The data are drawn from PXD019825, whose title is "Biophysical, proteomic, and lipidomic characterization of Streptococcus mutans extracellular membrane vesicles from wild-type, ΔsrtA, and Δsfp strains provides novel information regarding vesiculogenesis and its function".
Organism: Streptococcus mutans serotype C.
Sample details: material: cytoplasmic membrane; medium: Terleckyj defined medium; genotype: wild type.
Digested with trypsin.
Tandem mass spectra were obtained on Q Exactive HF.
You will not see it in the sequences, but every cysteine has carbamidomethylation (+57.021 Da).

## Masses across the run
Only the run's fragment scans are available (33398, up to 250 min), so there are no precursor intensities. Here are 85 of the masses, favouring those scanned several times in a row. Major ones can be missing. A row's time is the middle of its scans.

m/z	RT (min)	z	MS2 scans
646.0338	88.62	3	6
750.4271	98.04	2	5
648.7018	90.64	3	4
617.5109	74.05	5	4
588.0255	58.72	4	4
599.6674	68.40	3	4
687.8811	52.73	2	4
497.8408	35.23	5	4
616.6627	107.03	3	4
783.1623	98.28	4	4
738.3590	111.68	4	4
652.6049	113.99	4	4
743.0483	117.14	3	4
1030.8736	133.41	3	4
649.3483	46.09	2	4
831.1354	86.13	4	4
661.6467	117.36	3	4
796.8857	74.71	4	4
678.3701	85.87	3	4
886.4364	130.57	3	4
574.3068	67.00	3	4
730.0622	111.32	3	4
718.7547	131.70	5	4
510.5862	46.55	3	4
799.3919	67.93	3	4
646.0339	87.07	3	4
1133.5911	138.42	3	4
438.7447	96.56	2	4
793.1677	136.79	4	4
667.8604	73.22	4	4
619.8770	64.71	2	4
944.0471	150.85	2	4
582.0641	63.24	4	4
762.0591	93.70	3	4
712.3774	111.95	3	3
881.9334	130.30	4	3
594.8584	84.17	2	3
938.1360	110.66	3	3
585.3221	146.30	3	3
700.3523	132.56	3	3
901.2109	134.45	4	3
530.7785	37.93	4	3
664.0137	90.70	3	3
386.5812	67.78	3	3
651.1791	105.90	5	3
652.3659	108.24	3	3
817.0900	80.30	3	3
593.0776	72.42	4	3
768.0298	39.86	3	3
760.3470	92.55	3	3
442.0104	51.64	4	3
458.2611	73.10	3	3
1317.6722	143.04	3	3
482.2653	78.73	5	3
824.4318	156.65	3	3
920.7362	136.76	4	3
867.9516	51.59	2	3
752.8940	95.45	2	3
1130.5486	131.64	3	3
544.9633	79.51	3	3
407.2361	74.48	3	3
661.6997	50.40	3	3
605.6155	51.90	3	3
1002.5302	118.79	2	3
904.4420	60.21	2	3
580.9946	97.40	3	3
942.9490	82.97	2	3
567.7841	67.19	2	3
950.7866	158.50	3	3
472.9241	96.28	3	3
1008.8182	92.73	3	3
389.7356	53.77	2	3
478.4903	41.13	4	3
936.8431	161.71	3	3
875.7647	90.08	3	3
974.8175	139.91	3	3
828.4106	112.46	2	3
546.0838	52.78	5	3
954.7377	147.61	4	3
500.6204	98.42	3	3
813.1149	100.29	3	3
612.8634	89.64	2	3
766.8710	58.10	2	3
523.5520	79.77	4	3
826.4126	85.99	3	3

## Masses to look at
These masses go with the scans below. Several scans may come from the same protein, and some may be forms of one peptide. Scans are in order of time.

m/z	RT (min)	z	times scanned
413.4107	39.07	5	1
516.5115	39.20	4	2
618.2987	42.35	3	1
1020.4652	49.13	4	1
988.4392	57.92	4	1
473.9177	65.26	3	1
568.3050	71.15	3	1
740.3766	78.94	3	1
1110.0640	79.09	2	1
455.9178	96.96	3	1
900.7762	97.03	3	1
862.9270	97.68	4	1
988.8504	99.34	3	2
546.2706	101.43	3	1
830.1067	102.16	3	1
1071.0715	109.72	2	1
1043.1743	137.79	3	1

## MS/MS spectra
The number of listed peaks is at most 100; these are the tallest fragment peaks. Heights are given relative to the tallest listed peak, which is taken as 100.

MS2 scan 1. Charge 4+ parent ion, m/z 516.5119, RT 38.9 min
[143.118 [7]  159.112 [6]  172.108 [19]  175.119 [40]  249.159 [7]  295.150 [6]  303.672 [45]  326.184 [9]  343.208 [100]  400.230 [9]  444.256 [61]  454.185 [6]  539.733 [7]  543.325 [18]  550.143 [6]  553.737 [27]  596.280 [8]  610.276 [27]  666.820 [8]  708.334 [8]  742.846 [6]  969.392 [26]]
Peak assignments: 175.119 [y1] | 343.208 [y3] | 172.108 [y3++] | 444.256 [y4] | 543.325 [y5] | 454.185 [b5] | 969.392 [b9] | 553.737 [b10++] | 610.276 [b11++] | 666.820 [b12++] | 326.184 [y3-NH3] | 708.334 [b13-H2O++]
Sequence: GAGHMSQYHHLLTSVTPAR (confidence 99%)
Source protein: PTS transporter subunit EIIC (IGS65_007030, A0AAX1K1K8)

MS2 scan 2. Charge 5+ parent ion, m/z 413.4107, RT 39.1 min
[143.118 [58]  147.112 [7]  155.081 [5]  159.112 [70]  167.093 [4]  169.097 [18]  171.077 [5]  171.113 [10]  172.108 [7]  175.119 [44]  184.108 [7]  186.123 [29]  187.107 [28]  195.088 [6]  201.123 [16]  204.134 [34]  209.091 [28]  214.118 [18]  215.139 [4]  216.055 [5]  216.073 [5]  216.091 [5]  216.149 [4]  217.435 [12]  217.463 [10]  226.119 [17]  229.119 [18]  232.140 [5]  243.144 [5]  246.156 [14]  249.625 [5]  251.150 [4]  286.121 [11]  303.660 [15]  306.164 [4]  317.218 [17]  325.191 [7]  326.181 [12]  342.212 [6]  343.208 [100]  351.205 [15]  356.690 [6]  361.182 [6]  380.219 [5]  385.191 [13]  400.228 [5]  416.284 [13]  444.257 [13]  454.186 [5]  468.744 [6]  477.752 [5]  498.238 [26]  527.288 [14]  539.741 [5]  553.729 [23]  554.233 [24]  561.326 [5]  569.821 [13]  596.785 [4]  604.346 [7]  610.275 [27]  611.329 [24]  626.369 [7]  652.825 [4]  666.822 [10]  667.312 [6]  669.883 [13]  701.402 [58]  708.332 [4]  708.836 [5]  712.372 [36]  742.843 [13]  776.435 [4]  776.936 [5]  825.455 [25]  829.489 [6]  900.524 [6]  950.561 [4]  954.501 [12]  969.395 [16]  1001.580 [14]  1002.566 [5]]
Same neutral mass as scan 1, in a different charge state and at about the same time. Recurring here: scan 1's b9, b10++, b11++, b12++, y1, y3, y3++ and y4.
Peak assignments: 175.119 [y1] | 246.156 [y2] | 343.208 [y3] | 172.108 [y3++] | 444.257 [y4] | 454.186 [b5] | 969.395 [b9] | 553.729 [b10++] | 610.275 [b11++] | 666.822 [b12++] | 326.181 [y3-NH3] | 214.118 [y4-NH3++] | 708.332 [b13-H2O++] | 554.233 [b10++ 13C] | 708.836 [b13-H2O++ 13C]
Sequence: GAGHMSQYHHLLTSVTPAR (confidence 99%)
Source protein: PTS transporter subunit EIIC (IGS65_007030, A0AAX1K1K8)
Probable co-eluting peptide: AVNKVNVSLHTAKPGMVIGK (5+, m/z 413.44): 147.112 [y1] | 171.113 [b2] | 204.134 [y2] | 317.218 [y3] | 416.284 [y4] | 604.346 [y6] | 701.402 [y7] | 829.489 [y8] | 1001.580 [y10]

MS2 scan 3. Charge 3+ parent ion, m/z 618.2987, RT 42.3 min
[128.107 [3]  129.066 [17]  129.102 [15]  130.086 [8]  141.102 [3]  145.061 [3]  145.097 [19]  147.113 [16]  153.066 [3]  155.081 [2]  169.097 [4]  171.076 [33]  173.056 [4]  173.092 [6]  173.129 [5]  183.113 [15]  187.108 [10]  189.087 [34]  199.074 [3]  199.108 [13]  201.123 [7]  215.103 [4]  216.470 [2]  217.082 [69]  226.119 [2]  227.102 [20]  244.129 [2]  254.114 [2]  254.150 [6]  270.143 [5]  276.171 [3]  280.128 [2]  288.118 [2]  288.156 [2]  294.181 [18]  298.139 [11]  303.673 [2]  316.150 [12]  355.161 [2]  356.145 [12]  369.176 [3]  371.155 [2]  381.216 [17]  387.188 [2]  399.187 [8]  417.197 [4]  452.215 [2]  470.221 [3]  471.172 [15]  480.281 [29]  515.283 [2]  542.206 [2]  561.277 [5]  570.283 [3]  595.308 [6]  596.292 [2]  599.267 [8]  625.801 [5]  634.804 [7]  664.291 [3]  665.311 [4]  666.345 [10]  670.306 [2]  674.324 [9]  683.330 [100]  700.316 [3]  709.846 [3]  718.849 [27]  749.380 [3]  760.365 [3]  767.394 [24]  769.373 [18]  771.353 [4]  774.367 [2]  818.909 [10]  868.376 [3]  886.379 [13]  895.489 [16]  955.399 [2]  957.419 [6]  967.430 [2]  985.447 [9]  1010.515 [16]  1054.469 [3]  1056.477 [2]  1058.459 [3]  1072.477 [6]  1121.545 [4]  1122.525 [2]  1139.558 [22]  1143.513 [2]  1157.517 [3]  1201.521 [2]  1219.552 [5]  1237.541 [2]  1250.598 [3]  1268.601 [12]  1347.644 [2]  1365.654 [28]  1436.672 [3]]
Peak assignments: 147.113 [y1] | 294.181 [y2] | 381.216 [y3] | 480.281 [y4] | 595.308 [y5] | 666.345 [y6] | 767.394 [y7] | 895.489 [y8] | 1010.515 [y9] | 1139.558 [y10] | 570.283 [y10++] | 1268.601 [y11] | 634.804 [y11++] | 1365.654 [y12] | 683.330 [y12++] | 718.849 [y13++] | 769.373 [y14++] | 818.909 [y15++] | 217.082 [b2] | 316.150 [b3] | 417.197 [b4] | 129.102 [y1-H2O] | 130.086 [y1-NH3] | 276.171 [y2-H2O] | 749.380 [y7-H2O] | 1121.545 [y10-H2O] | 1122.525 [y10-NH3] | 561.277 [y10-H2O++] | 1250.598 [y11-H2O] | 625.801 [y11-H2O++] | 1347.644 [y12-H2O] | 674.324 [y12-H2O++] | 709.846 [y13-H2O++] | 760.365 [y14-H2O++] | 199.074 [b2-H2O] | 298.139 [b3-H2O] | 399.187 [b4-H2O] | 470.221 [b5-H2O] | 771.353 [b15-H2O++] | 189.087 [a2] | 288.156 [a3] | 141.102 [int(AP-CO)] | 145.097 [int(TA-CO)] | 155.081 [int(TA-H2O)] | 169.097 [int(AP)] | 173.092 [int(TA)] | 173.129 [int(VT-CO)] | 183.113 [int(VT-H2O)] | 187.108 [int(VS)] | 199.108 [int(PE-CO)] | 201.123 [int(VT)] | 215.103 [int(DV)] | 227.102 [int(PE)] | 244.129 [int(DK)] | 270.143 [int(TAP)] | 288.118 [int(TAD)] | 356.145 [int(PEE)] | 387.188 [int(DVTA)] | 471.172 [int(PEED)] | 599.267 [int(PEEDK)] | 700.316 [int(PEEDKT)]
Sequence: TDVTAPEEDKTADVSFK (confidence 99%)
Source protein: a variant or close relative of PTS transporter subunit EIIC (IGS65_007030, A0AAX1K1K8)

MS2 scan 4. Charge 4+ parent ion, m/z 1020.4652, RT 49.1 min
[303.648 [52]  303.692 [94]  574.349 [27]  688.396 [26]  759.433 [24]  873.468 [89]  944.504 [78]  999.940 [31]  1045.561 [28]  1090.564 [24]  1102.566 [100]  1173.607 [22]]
Peak assignments: 574.349 [y5] | 688.396 [y6] | 759.433 [y7] | 873.468 [y8] | 944.504 [y9] | 1045.561 [y10] | 1102.566 [y11] | 1173.607 [y12] | 1090.564 [b10] | 999.940 [b19++]
Sequence: KFNLATSGRN[+0.9840]GNYDTGDDASDETASNSNAGTANANSQIVK via the M+2 peak (confidence 55%) or KFN[+0.9840]LATSGRNGNYDTGDDASDETASNSNAGTANANSQIVK via the M+2 peak (confidence 10%) or KFNLATSGRNGN[+0.9840]YDTGDDASDETASNSNAGTANANSQIVK via the M+2 peak (confidence 10%) or KFNLATSGRNGNYDTGDDASDETASN[+0.9840]SNAGTANANSQIVK via the M+2 peak (confidence 5%)
Source protein: PTS transporter subunit EIIC (IGS65_007030, A0AAX1K1K8), if the peptide is right

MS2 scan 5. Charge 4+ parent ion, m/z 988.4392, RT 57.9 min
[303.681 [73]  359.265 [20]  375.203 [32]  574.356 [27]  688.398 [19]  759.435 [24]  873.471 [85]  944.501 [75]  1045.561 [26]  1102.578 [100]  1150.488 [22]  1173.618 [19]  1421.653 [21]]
Peak assignments: 359.265 [y3] | 574.356 [y5] | 688.398 [y6] | 759.435 [y7] | 873.471 [y8] | 944.501 [y9] | 1045.561 [y10] | 1102.578 [y11] | 1173.618 [y12] | 375.203 [b3]
Sequence: FNLATSGRN[+0.9840]GNYDTGDDASDETASNSNAGTANANSQIVK via the M+2 peak (confidence 55%) or FNLATSGRNGNYDTGDDASDETASN[+0.9840]SNAGTANANSQIVK via the M+2 peak (confidence 10%) or FNLATSGRNGN[+0.9840]YDTGDDASDETASNSNAGTANANSQIVK via the M+2 peak (confidence 10%) or FNLATSGRNGNYDTGDDASDETASNSN[+0.9840]AGTANANSQIVK via the M+2 peak (confidence 10%)
Source protein: PTS transporter subunit EIIC (IGS65_007030, A0AAX1K1K8)

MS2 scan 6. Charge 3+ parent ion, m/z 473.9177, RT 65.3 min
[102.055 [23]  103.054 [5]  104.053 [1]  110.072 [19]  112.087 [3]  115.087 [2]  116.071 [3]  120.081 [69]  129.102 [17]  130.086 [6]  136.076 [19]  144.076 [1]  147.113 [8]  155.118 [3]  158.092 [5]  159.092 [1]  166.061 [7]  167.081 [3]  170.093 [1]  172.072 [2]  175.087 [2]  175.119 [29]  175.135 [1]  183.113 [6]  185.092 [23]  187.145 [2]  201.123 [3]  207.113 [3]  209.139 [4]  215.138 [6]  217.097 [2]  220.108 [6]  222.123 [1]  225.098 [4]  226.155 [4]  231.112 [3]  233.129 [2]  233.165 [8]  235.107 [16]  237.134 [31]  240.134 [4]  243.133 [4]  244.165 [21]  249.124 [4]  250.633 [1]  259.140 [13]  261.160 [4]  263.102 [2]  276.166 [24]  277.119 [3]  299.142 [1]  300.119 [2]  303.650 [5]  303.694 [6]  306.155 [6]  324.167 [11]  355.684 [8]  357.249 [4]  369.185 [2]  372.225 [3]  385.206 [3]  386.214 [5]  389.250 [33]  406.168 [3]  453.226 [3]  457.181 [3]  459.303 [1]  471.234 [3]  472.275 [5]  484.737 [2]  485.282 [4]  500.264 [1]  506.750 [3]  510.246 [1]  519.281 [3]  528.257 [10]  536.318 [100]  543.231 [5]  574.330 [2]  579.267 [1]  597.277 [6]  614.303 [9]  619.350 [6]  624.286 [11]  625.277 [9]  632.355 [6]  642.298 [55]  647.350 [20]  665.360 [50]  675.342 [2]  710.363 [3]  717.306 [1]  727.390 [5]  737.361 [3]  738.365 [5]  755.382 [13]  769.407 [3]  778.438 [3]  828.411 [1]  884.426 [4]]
Peak assignments: 175.119 [y1] | 276.166 [y2] | 389.250 [y3] | 536.318 [y4] | 665.360 [y5] | 778.438 [y6] | 237.134 [b2] | 324.167 [b3] | 471.234 [b4] | 528.257 [b5] | 642.298 [b6] | 755.382 [b7] | 884.426 [b8] | 158.092 [y1-NH3] | 259.140 [y2-NH3] | 372.225 [y3-NH3] | 647.350 [y5-H2O] | 306.155 [b3-H2O] | 453.226 [b4-H2O] | 510.246 [b5-H2O] | 624.286 [b6-H2O] | 625.277 [b6-NH3] | 209.139 [a2] | 500.264 [a5] | 614.303 [a6] | 727.390 [a7] | 144.076 [int(GN-CO)] | 172.072 [int(GN)] | 187.145 [int(LT-CO)] | 207.113 [int(SF-CO)] | 215.138 [int(LT)] | 217.097 [int(SF-H2O)] | 225.098 [int(HS)] | 233.165 [int(FL-CO)] | 235.107 [int(SF)] | 243.133 [int(IE)] | 249.124 [int(EF-CO)] | 261.160 [int(FL)] | 277.119 [int(EF)] | 406.168 [int(SFGN)] | 102.055 [imm(E)] | 110.072 [imm(H)] | 112.087 [imm(R-NH3)] | 120.081 [imm(F)]
Sequence: VHSFGNIEFLTR (confidence 99%)
Source protein: PTS transporter subunit EIIC (IGS65_007030, A0AAX1K1K8)
Probable co-eluting peptide: DFDGTLHFVPNR (3+, m/z 473.23): 263.102 [b2] | 386.214 [y3] | 485.282 [y4] | 632.355 [y5] | 769.407 [y6]

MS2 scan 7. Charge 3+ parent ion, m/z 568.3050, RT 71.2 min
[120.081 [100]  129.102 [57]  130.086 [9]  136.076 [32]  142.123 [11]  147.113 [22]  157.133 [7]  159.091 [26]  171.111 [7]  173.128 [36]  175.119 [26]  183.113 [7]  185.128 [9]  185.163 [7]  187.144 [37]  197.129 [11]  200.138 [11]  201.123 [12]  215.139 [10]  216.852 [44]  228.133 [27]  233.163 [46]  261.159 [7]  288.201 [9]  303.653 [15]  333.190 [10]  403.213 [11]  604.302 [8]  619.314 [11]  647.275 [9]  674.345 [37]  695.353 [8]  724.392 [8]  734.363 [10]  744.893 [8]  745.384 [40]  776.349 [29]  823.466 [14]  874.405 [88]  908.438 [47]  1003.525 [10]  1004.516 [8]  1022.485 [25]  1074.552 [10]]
Peak assignments: 147.113 [y1] | 333.190 [y2] | 604.302 [y5] | 776.349 [y7] | 1003.525 [y9] | 1074.552 [y10] | 695.353 [y13++] | 744.893 [y14++] | 215.139 [b2] | 129.102 [y1-H2O] | 130.086 [y1-NH3] | 197.129 [b2-H2O] | 187.144 [a2] | 159.091 [imm(W)]
Sequence: ITVTDVAKVGDEAAWK (confidence 99%)
Source protein: PTS transporter subunit EIIC (IGS65_007030, A0AAX1K1K8)

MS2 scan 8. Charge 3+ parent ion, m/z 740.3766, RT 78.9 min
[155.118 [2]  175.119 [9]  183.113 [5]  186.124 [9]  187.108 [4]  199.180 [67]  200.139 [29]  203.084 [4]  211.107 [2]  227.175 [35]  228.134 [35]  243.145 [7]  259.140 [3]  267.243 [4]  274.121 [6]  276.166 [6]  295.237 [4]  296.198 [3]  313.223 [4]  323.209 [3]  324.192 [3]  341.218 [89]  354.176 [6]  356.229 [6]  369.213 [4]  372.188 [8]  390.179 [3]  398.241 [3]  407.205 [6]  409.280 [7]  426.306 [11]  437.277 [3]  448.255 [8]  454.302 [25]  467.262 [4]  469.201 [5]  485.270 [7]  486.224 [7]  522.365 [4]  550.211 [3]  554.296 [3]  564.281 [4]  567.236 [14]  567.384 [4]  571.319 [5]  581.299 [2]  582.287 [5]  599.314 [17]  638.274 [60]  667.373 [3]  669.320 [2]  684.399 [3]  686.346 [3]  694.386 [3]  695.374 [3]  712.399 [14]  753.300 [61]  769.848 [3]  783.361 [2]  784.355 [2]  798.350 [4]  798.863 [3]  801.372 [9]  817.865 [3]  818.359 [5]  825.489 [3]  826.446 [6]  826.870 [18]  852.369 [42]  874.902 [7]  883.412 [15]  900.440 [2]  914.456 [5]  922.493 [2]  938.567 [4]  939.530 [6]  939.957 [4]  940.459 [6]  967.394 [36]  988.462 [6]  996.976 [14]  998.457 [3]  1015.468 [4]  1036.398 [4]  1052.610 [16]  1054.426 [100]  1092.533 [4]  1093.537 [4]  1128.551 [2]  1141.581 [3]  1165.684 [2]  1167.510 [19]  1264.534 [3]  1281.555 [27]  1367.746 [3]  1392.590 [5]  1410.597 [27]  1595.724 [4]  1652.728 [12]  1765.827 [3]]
Peak assignments: 175.119 [y1] | 276.166 [y2] | 407.205 [y3] | 567.236 [y4] | 638.274 [y5] | 753.300 [y6] | 852.369 [y7] | 967.394 [y8] | 1054.426 [y9] | 1167.510 [y10] | 1281.555 [y11] | 1410.597 [y12] | 769.848 [y13++] | 1595.724 [y14] | 1652.728 [y15] | 826.870 [y15++] | 1765.827 [y16] | 883.412 [y16++] | 939.957 [y17++] | 996.976 [y18++] | 227.175 [b2] | 341.218 [b3] | 454.302 [b4] | 567.384 [b5] | 938.567 [b9] | 1052.610 [b10] | 1165.684 [b11] | 1367.746 [b13] | 259.140 [y2-NH3] | 390.179 [y3-NH3] | 550.211 [y4-NH3] | 1264.534 [y11-NH3] | 1392.590 [y12-H2O] | 817.865 [y15-H2O++] | 818.359 [y15-NH3++] | 874.902 [y16-NH3++] | 988.462 [y18-NH3++] | 323.209 [b3-H2O] | 324.192 [b3-NH3] | 437.277 [b4-NH3] | 199.180 [a2] | 313.223 [a3] | 426.306 [a4] | 186.124 [int(GK)] | 200.139 [int(IN-CO)] | 228.134 [int(IN)] | 243.145 [int(GGK)] | 354.176 [int(KEN-H2O)] | 356.229 [int(LGGK)] | 372.188 [int(KEN)] | 398.241 [int(NLLG)] | 485.270 [int(KENI)] | 940.459 [y17++ 13C]
Sequence: IINLLGGKENISDVDACMTR (confidence 99%)
Source protein: PTS transporter subunit EIIC (IGS65_007030, A0AAX1K1K8)

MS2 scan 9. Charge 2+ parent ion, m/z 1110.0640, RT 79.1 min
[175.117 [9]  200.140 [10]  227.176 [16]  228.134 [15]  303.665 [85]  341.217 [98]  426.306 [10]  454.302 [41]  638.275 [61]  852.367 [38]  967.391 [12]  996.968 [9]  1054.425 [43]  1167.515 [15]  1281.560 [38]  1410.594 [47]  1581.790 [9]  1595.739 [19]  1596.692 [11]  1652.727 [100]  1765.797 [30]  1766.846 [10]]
The same neutral mass as scan 8, in a different charge state and at about the same time. Recurring here: scan 8's y9, y10, y11, y12, y14, y15, y16 and y18++.
Peak assignments: 175.117 [y1] | 638.275 [y5] | 852.367 [y7] | 967.391 [y8] | 1054.425 [y9] | 1167.515 [y10] | 1281.560 [y11] | 1410.594 [y12] | 1595.739 [y14] | 1652.727 [y15] | 1765.797 [y16] | 996.968 [y18++] | 227.176 [b2] | 341.217 [b3] | 454.302 [b4] | 426.306 [a4] | 200.140 [int(IN-CO)] | 228.134 [int(IN)]
Sequence: IINLLGGKENISDVDACMTR (confidence 99%)
Source protein: PTS transporter subunit EIIC (IGS65_007030, A0AAX1K1K8)

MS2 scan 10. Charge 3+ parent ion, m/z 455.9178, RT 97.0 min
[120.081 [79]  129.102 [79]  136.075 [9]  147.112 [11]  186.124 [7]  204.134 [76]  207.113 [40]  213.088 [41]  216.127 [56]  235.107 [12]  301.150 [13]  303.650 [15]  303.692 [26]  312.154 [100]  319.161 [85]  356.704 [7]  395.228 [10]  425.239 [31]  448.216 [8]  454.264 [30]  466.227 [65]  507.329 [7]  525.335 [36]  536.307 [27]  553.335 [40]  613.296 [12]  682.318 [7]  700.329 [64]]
Peak assignments: 147.112 [y1] | 204.134 [y2] | 319.161 [y3] | 466.227 [y4] | 613.296 [y5] | 700.329 [y6] | 454.264 [b4] | 553.335 [b5] | 129.102 [y1-H2O] | 186.124 [y2-H2O] | 301.150 [y3-H2O] | 448.216 [y4-H2O] | 682.318 [y6-H2O] | 536.307 [b5-NH3] | 525.335 [a5] | 207.113 [int(SF-CO)] | 213.088 [int(PD)] | 235.107 [int(SF)] | 312.154 [int(PDV)] | 425.239 [int(LPDV)] | 120.081 [imm(F)]
Sequence: KLPDVLSFFN[+0.9840]GK (confidence 99%)
Source protein: PTS transporter subunit EIIC (IGS65_007030, A0AAX1K1K8)

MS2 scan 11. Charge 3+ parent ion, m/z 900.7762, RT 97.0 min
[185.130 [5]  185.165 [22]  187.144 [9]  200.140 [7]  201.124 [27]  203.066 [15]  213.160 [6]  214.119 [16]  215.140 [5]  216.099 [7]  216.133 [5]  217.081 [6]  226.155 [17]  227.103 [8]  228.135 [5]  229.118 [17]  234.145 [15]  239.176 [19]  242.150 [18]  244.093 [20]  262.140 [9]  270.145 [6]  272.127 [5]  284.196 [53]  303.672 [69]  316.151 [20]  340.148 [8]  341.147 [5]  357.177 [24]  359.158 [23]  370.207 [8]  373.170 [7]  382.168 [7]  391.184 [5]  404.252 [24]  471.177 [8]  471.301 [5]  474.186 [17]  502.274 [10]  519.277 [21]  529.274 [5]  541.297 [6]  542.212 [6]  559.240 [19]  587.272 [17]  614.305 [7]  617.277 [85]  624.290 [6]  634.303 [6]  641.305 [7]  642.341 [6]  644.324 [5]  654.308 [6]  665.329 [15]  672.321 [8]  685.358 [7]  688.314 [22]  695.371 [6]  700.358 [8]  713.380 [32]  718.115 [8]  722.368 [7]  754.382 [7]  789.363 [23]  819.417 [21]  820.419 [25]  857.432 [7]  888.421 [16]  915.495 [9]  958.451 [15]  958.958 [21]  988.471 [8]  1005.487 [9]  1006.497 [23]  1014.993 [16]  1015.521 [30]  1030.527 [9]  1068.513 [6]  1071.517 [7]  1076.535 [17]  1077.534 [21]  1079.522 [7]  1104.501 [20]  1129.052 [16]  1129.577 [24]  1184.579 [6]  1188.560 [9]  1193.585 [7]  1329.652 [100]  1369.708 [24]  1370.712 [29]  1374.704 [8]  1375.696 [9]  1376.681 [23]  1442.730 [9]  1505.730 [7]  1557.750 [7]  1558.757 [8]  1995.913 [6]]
Peak assignments: 262.140 [y2] | 391.184 [y3] | 617.277 [y5] | 688.314 [y6] | 789.363 [y7] | 888.421 [y8] | 1104.501 [y10] | 1329.652 [y12] | 665.329 [y12++] | 1442.730 [y13] | 1557.750 [y14] | 857.432 [y16++] | 958.451 [y18++] | 1014.993 [y19++] | 1129.052 [y21++] | 203.066 [b2] | 316.151 [b3] | 559.240 [b5] | 672.321 [b6] | 373.170 [y3-H2O] | 820.419 [y15-NH3++] | 1006.497 [y19-NH3++] | 1184.579 [y22-NH3++] | 542.212 [b5-NH3] | 654.308 [b6-H2O] | 644.324 [a6] | 270.145 [int(TAP)] | 357.177 [int(DIQ)] | 359.158 [int(DSGV)] | 541.297 [int(PKTDV)] | 642.341 [int(PKTDVT)] | 958.958 [y18++ 13C] | 1558.757 [y14 13C]
Sequence: SDIQDLLDSGVDIPKTDVTAPEEDK (confidence 99%)
Source protein: a variant or close relative of PTS transporter subunit EIIC (IGS65_007030, A0AAX1K1K8)

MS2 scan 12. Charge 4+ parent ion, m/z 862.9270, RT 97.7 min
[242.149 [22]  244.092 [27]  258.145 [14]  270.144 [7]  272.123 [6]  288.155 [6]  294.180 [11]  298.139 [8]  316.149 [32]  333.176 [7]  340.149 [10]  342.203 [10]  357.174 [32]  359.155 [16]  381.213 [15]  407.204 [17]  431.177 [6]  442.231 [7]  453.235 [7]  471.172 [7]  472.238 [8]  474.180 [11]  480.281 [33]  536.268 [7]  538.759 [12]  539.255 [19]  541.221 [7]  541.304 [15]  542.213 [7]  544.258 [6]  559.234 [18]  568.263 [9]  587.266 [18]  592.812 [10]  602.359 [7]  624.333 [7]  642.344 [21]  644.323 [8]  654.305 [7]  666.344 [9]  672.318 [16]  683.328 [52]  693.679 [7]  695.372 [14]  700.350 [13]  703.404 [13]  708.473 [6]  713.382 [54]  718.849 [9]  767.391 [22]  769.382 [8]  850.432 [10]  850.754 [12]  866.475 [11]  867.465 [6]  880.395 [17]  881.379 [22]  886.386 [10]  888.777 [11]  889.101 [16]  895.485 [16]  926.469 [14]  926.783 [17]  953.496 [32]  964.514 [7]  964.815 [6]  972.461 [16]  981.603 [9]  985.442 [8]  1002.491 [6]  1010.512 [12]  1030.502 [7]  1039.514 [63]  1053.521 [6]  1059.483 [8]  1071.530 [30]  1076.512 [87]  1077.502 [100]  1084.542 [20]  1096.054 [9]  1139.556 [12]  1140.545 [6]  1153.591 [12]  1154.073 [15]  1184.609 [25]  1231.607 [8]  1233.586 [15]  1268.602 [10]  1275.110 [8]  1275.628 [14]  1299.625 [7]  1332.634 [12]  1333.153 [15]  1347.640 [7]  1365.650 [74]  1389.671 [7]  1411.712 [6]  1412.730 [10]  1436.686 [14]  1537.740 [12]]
Compared with scan 11, this peptide measures about 748.37 Da heavier. Shared peaks include that scan's b3, b5 and b6. Shifted by that mass: scan 11's y2 to 1010.512 (y9 here), y3 to 1139.556 (y10 here), y5 to 1365.650 (y12 here), y6 to 1436.686 (y13 here), y7 to 1537.740 (y14 here).
Peak assignments: 294.180 [y2] | 381.213 [y3] | 480.281 [y4] | 666.344 [y6] | 767.391 [y7] | 895.485 [y8] | 1010.512 [y9] | 1139.556 [y10] | 1268.602 [y11] | 1365.650 [y12] | 683.328 [y12++] | 1436.686 [y13] | 718.849 [y13++] | 1537.740 [y14] | 1039.514 [y19++] | 1096.054 [y20++] | 1231.607 [y23++] | 850.432 [y24+++] | 1332.634 [y25++] | 926.469 [y26+++] | 1002.491 [y28+++] | 316.149 [b3] | 559.234 [b5] | 672.318 [b6] | 1347.640 [y12-H2O] | 1030.502 [y19-H2O++] | 298.139 [b3-H2O] | 541.221 [b5-H2O] | 542.213 [b5-NH3] | 654.305 [b6-H2O] | 288.155 [a3] | 644.323 [a6] | 270.144 [int(TAP)] | 272.123 [int(GVD)] | 342.203 [int(DLL)] | 357.174 [int(DIQ)] | 359.155 [int(DSGV)] | 442.231 [int(PKTD)] | 471.172 [int(PEED)] | 642.344 [int(PKTDVT)]
Sequence: SDIQDLLDSGVDIPKTDVTAPEEDKTADVSFK (confidence 99%)
Source protein: a variant or close relative of PTS transporter subunit EIIC (IGS65_007030, A0AAX1K1K8)
Probable co-eluting peptide: SGLVESGDNIVIVAGVPVGSGGTNTMR (3+, m/z 862.78): 258.145 [b3] | 407.204 [y3] | 880.395 [y9] | 972.461 [b10] | 1071.530 [b11] | 1076.512 [y11] | 1184.609 [b12]

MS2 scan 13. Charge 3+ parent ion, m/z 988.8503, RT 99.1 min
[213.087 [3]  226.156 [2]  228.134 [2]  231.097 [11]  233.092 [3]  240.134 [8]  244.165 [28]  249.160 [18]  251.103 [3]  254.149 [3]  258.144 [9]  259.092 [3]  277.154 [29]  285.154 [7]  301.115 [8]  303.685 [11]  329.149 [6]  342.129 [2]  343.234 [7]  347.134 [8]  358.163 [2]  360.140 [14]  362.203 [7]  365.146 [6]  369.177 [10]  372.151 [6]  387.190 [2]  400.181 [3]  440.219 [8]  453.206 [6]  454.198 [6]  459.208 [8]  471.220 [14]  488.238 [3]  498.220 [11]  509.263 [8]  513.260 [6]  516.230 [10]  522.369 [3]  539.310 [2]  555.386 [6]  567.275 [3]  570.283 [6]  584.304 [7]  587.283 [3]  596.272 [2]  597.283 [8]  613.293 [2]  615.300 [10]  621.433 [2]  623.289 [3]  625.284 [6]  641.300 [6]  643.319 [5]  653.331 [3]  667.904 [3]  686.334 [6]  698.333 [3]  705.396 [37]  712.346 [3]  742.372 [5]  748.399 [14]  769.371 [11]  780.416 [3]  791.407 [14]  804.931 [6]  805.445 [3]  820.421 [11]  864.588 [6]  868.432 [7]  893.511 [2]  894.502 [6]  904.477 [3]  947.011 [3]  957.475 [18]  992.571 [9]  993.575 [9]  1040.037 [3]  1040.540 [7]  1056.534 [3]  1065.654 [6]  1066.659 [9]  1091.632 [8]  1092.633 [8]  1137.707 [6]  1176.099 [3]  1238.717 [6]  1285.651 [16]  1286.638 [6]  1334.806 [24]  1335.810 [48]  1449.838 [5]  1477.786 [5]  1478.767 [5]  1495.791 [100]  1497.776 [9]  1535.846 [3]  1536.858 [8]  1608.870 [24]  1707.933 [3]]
Peak assignments: 362.203 [y3] | 509.263 [y4] | 705.396 [y6] | 820.421 [y7] | 1056.534 [y9] | 1285.651 [y11] | 643.319 [y11++] | 1495.791 [y13] | 748.399 [y13++] | 1608.870 [y14] | 804.931 [y14++] | 1707.933 [y15] | 947.011 [y17++] | 1040.037 [y19++] | 258.144 [b3] | 387.190 [b4] | 516.230 [b5] | 615.300 [b6] | 686.334 [b7] | 957.475 [b10] | 584.304 [y10-NH3++] | 1477.786 [y13-H2O] | 1478.767 [y13-NH3] | 240.134 [b3-H2O] | 369.177 [b4-H2O] | 498.220 [b5-H2O] | 597.283 [b6-H2O] | 769.371 [b8-H2O] | 868.432 [b9-H2O] | 213.087 [int(DP)] | 228.134 [int(QV)] | 231.097 [int(TE)] | 259.092 [int(EE)] | 285.154 [int(GQV)] | 301.115 [int(DGQ)] | 342.129 [int(TEE-H2O)] | 358.163 [int(EEV)] | 360.140 [int(TEE)] | 372.151 [int(ADGQ)] | 400.181 [int(DGQV)] | 459.208 [int(VTEE)]
Sequence: GVTEEVATVADGQVLPITQVHDPVFSQK (confidence 99%)
Source protein: PTS transporter subunit EIIC (IGS65_007030, A0AAX1K1K8)
Probable co-eluting peptide: YLYSNPTASNPLVLVVPK (2+, m/z 988.05): 244.165 [y2] | 277.154 [b2] | 343.234 [y3] | 440.219 [b3] | 555.386 [y5] | 864.588 [y8] | 1334.806 [y13]

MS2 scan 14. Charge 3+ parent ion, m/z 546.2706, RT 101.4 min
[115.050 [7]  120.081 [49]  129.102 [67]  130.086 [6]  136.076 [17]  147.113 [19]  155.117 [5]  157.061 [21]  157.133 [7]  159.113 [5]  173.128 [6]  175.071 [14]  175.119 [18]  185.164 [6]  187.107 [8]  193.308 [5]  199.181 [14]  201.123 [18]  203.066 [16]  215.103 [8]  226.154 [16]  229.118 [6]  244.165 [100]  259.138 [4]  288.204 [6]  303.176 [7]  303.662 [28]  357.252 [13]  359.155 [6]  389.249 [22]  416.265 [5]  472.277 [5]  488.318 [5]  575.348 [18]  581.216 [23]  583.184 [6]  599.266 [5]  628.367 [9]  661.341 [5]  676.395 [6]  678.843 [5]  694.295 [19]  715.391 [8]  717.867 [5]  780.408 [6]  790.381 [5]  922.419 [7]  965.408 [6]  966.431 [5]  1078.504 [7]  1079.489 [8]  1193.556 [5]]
Peak assignments: 147.113 [y1] | 244.165 [y2] | 357.252 [y3] | 472.277 [y4] | 628.367 [y6] | 715.391 [y7] | 661.341 [y12++] | 717.867 [y13++] | 203.066 [b2] | 581.216 [b5] | 694.295 [b6] | 922.419 [b8] | 129.102 [y1-H2O] | 130.086 [y1-NH3] | 226.154 [y2-H2O] | 175.071 [a2] | 359.155 [int(DSGV)]
Sequence: SDIQDLLDSGVDIPK with a sodium ion in place of a proton (+21.982 Da) (unlocalised) (confidence 90%)
Source protein: PTS transporter subunit EIIC (IGS65_007030, A0AAX1K1K8)

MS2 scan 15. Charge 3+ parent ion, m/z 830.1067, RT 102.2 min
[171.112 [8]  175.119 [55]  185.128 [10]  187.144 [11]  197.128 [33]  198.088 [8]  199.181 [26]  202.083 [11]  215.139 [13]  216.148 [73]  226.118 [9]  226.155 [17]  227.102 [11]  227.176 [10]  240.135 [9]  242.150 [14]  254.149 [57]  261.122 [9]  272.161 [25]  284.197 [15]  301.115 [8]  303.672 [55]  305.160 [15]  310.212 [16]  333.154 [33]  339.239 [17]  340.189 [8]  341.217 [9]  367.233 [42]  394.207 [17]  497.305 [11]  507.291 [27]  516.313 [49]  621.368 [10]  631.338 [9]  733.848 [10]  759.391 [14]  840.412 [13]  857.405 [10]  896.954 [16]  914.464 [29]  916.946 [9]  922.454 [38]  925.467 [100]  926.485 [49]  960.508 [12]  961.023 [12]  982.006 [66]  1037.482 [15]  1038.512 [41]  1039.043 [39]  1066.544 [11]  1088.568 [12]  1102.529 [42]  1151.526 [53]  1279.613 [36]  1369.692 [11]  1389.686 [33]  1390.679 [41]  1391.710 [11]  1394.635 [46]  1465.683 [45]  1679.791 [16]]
Peak assignments: 175.119 [y1] | 516.313 [y4] | 631.338 [y5] | 759.391 [y6] | 922.454 [y7] | 1037.482 [y8] | 1151.526 [y9] | 1279.613 [y10] | 1394.635 [y11] | 1465.683 [y12] | 1679.791 [y14] | 840.412 [y14++] | 896.954 [y15++] | 925.467 [y16++] | 982.006 [y17++] | 916.946 [y16-NH3++] | 198.088 [b3-H2O] | 394.207 [b5-H2O] | 507.291 [b6-H2O] | 171.112 [int(IG)] | 185.128 [int(LA)] | 187.144 [int(IT-CO)] | 197.128 [int(PV)] | 199.181 [int(LI-CO)] | 215.139 [int(IT)] | 227.176 [int(LI)] | 254.149 [int(GPV)] | 272.161 [int(GIT)] | 284.197 [int(LIG)] | 310.212 [int(PVL)] | 367.233 [int(GPVL)]
Sequence: GTGPVLIGITLADKNDYQDLIDR via the M+1 peak (confidence 90%)
Source protein: L-threonine dehydratase (ilvA, A0AAX1K1M0)

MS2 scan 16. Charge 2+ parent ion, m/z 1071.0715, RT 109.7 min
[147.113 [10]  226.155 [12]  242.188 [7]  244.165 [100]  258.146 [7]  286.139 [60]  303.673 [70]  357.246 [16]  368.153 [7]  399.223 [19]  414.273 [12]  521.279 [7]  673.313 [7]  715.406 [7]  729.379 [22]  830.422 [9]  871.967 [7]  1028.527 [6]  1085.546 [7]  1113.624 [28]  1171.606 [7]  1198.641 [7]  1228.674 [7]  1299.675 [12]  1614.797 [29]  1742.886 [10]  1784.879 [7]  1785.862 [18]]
Relative to scan 14, the neutral mass is about 504.34 Da heavier. Shared peaks include scan 14's y1, y2, y3 and y7. Shifted by that mass: scan 14's b5 to 1085.546 (b10 here), b6 to 1198.641 (b11 here).
Peak assignments: 147.113 [y1] | 244.165 [y2] | 357.246 [y3] | 715.406 [y7] | 830.422 [y8] | 1171.606 [y11] | 1299.675 [y12] | 1614.797 [y15] | 1742.886 [y16] | 871.967 [y16++] | 286.139 [b3] | 399.223 [b4] | 729.379 [b7] | 1085.546 [b10] | 1198.641 [b11] | 1784.879 [b17] | 226.155 [y2-H2O] | 258.146 [a3] | 242.188 [int(LK)]
Sequence: ADVLKSDIQDLLDSGVDIPK (confidence 99%)
Source protein: PTS transporter subunit EIIC (IGS65_007030, A0AAX1K1K8)

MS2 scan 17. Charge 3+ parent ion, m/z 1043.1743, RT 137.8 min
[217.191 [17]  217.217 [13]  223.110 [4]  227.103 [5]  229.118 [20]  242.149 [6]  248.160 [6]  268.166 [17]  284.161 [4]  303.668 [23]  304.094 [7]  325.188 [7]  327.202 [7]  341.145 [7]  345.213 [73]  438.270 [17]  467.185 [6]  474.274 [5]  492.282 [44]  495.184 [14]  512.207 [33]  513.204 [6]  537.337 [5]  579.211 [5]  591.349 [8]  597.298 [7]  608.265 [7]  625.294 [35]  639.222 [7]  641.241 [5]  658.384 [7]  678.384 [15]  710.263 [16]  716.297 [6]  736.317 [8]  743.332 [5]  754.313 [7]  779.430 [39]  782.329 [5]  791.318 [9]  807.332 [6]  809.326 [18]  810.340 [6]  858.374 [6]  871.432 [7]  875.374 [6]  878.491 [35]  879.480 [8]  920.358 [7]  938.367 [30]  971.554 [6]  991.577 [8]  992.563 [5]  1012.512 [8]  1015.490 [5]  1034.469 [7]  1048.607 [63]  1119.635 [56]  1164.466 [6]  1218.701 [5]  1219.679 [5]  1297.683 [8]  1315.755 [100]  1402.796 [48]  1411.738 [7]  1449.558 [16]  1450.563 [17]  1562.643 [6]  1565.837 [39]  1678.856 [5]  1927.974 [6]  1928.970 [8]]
Peak assignments: 248.160 [y2] | 345.213 [y3] | 492.282 [y4] | 591.349 [y5] | 678.384 [y6] | 779.430 [y7] | 878.491 [y8] | 991.577 [y9] | 1048.607 [y10] | 1119.635 [y11] | 1218.701 [y12] | 1315.755 [y13] | 658.384 [y13++] | 1402.796 [y14] | 1565.837 [y15] | 639.222 [b6] | 710.263 [b7] | 809.326 [b8] | 938.367 [b9] | 1164.466 [b11] | 1449.558 [b14] | 1562.643 [b15] | 327.202 [y3-H2O] | 474.274 [y4-H2O] | 791.318 [b8-H2O] | 920.358 [b9-H2O] | 227.103 [int(EP)] | 229.118 [int(VE)] | 242.149 [int(AGL)] | 268.166 [int(PVA)] | 284.161 [int(SPV)] | 304.094 [int(MGD)] | 325.188 [int(PVAG)] | 341.145 [int(PEN)] | 438.270 [int(PVAGL)] | 512.207 [int(PENGN)] | 537.337 [int(PVAGLV)] | 625.294 [int(PENGNI)] | 1450.563 [b14 13C]
Sequence: MMGDGFAVEPENGNIYSPVAGLVTSVFPTK (confidence 99%)
Source protein: PTS transporter subunit EIIC (IGS65_007030, A0AAX1K1K8)

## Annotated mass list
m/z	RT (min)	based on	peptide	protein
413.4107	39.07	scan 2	GAGHMSQYHHLLTSVTPAR	PTS transporter subunit EIIC (A0AAX1K1K8)
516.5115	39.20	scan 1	GAGHMSQYHHLLTSVTPAR	PTS transporter subunit EIIC (A0AAX1K1K8)
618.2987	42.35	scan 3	TDVTAPEEDKTADVSFK	a variant or close relative of PTS transporter subunit EIIC (A0AAX1K1K8)
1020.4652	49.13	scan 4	KFNLATSGRN[+0.9840]GNYDTGDDASDETASNSNAGTANANSQIVK via the M+2 peak (uncertain)	PTS transporter subunit EIIC (A0AAX1K1K8), if the peptide is right
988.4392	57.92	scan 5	FNLATSGRN[+0.9840]GNYDTGDDASDETASNSNAGTANANSQIVK via the M+2 peak (uncertain)	PTS transporter subunit EIIC (A0AAX1K1K8)
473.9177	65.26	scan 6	VHSFGNIEFLTR	PTS transporter subunit EIIC (A0AAX1K1K8)
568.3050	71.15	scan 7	ITVTDVAKVGDEAAWK	PTS transporter subunit EIIC (A0AAX1K1K8)
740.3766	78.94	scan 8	IINLLGGKENISDVDACMTR	PTS transporter subunit EIIC (A0AAX1K1K8)
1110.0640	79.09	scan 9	IINLLGGKENISDVDACMTR	PTS transporter subunit EIIC (A0AAX1K1K8)
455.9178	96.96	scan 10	KLPDVLSFFN[+0.9840]GK	PTS transporter subunit EIIC (A0AAX1K1K8)
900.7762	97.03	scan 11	SDIQDLLDSGVDIPKTDVTAPEEDK	a variant or close relative of PTS transporter subunit EIIC (A0AAX1K1K8)
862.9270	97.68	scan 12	SDIQDLLDSGVDIPKTDVTAPEEDKTADVSFK	a variant or close relative of PTS transporter subunit EIIC (A0AAX1K1K8)
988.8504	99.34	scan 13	GVTEEVATVADGQVLPITQVHDPVFSQK	PTS transporter subunit EIIC (A0AAX1K1K8)
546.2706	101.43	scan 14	SDIQDLLDSGVDIPK and a sodium ion in place of a proton (+21.982 Da), position not fixed by the fragments	PTS transporter subunit EIIC (A0AAX1K1K8)
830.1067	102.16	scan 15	GTGPVLIGITLADKNDYQDLIDR via the M+1 peak	ilvA
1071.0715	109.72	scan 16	ADVLKSDIQDLLDSGVDIPK	PTS transporter subunit EIIC (A0AAX1K1K8)
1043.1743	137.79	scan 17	MMGDGFAVEPENGNIYSPVAGLVTSVFPTK	PTS transporter subunit EIIC (A0AAX1K1K8)

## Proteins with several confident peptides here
- Scans 1, 2, 3, 5, 6, 7, 8, 9, 10, 11, 12, 13, 14, 16 and 17: 13 peptides of PTS transporter subunit EIIC (IGS65_007030, A0AAX1K1K8) or of its close relatives. Scan 4 may belong here too.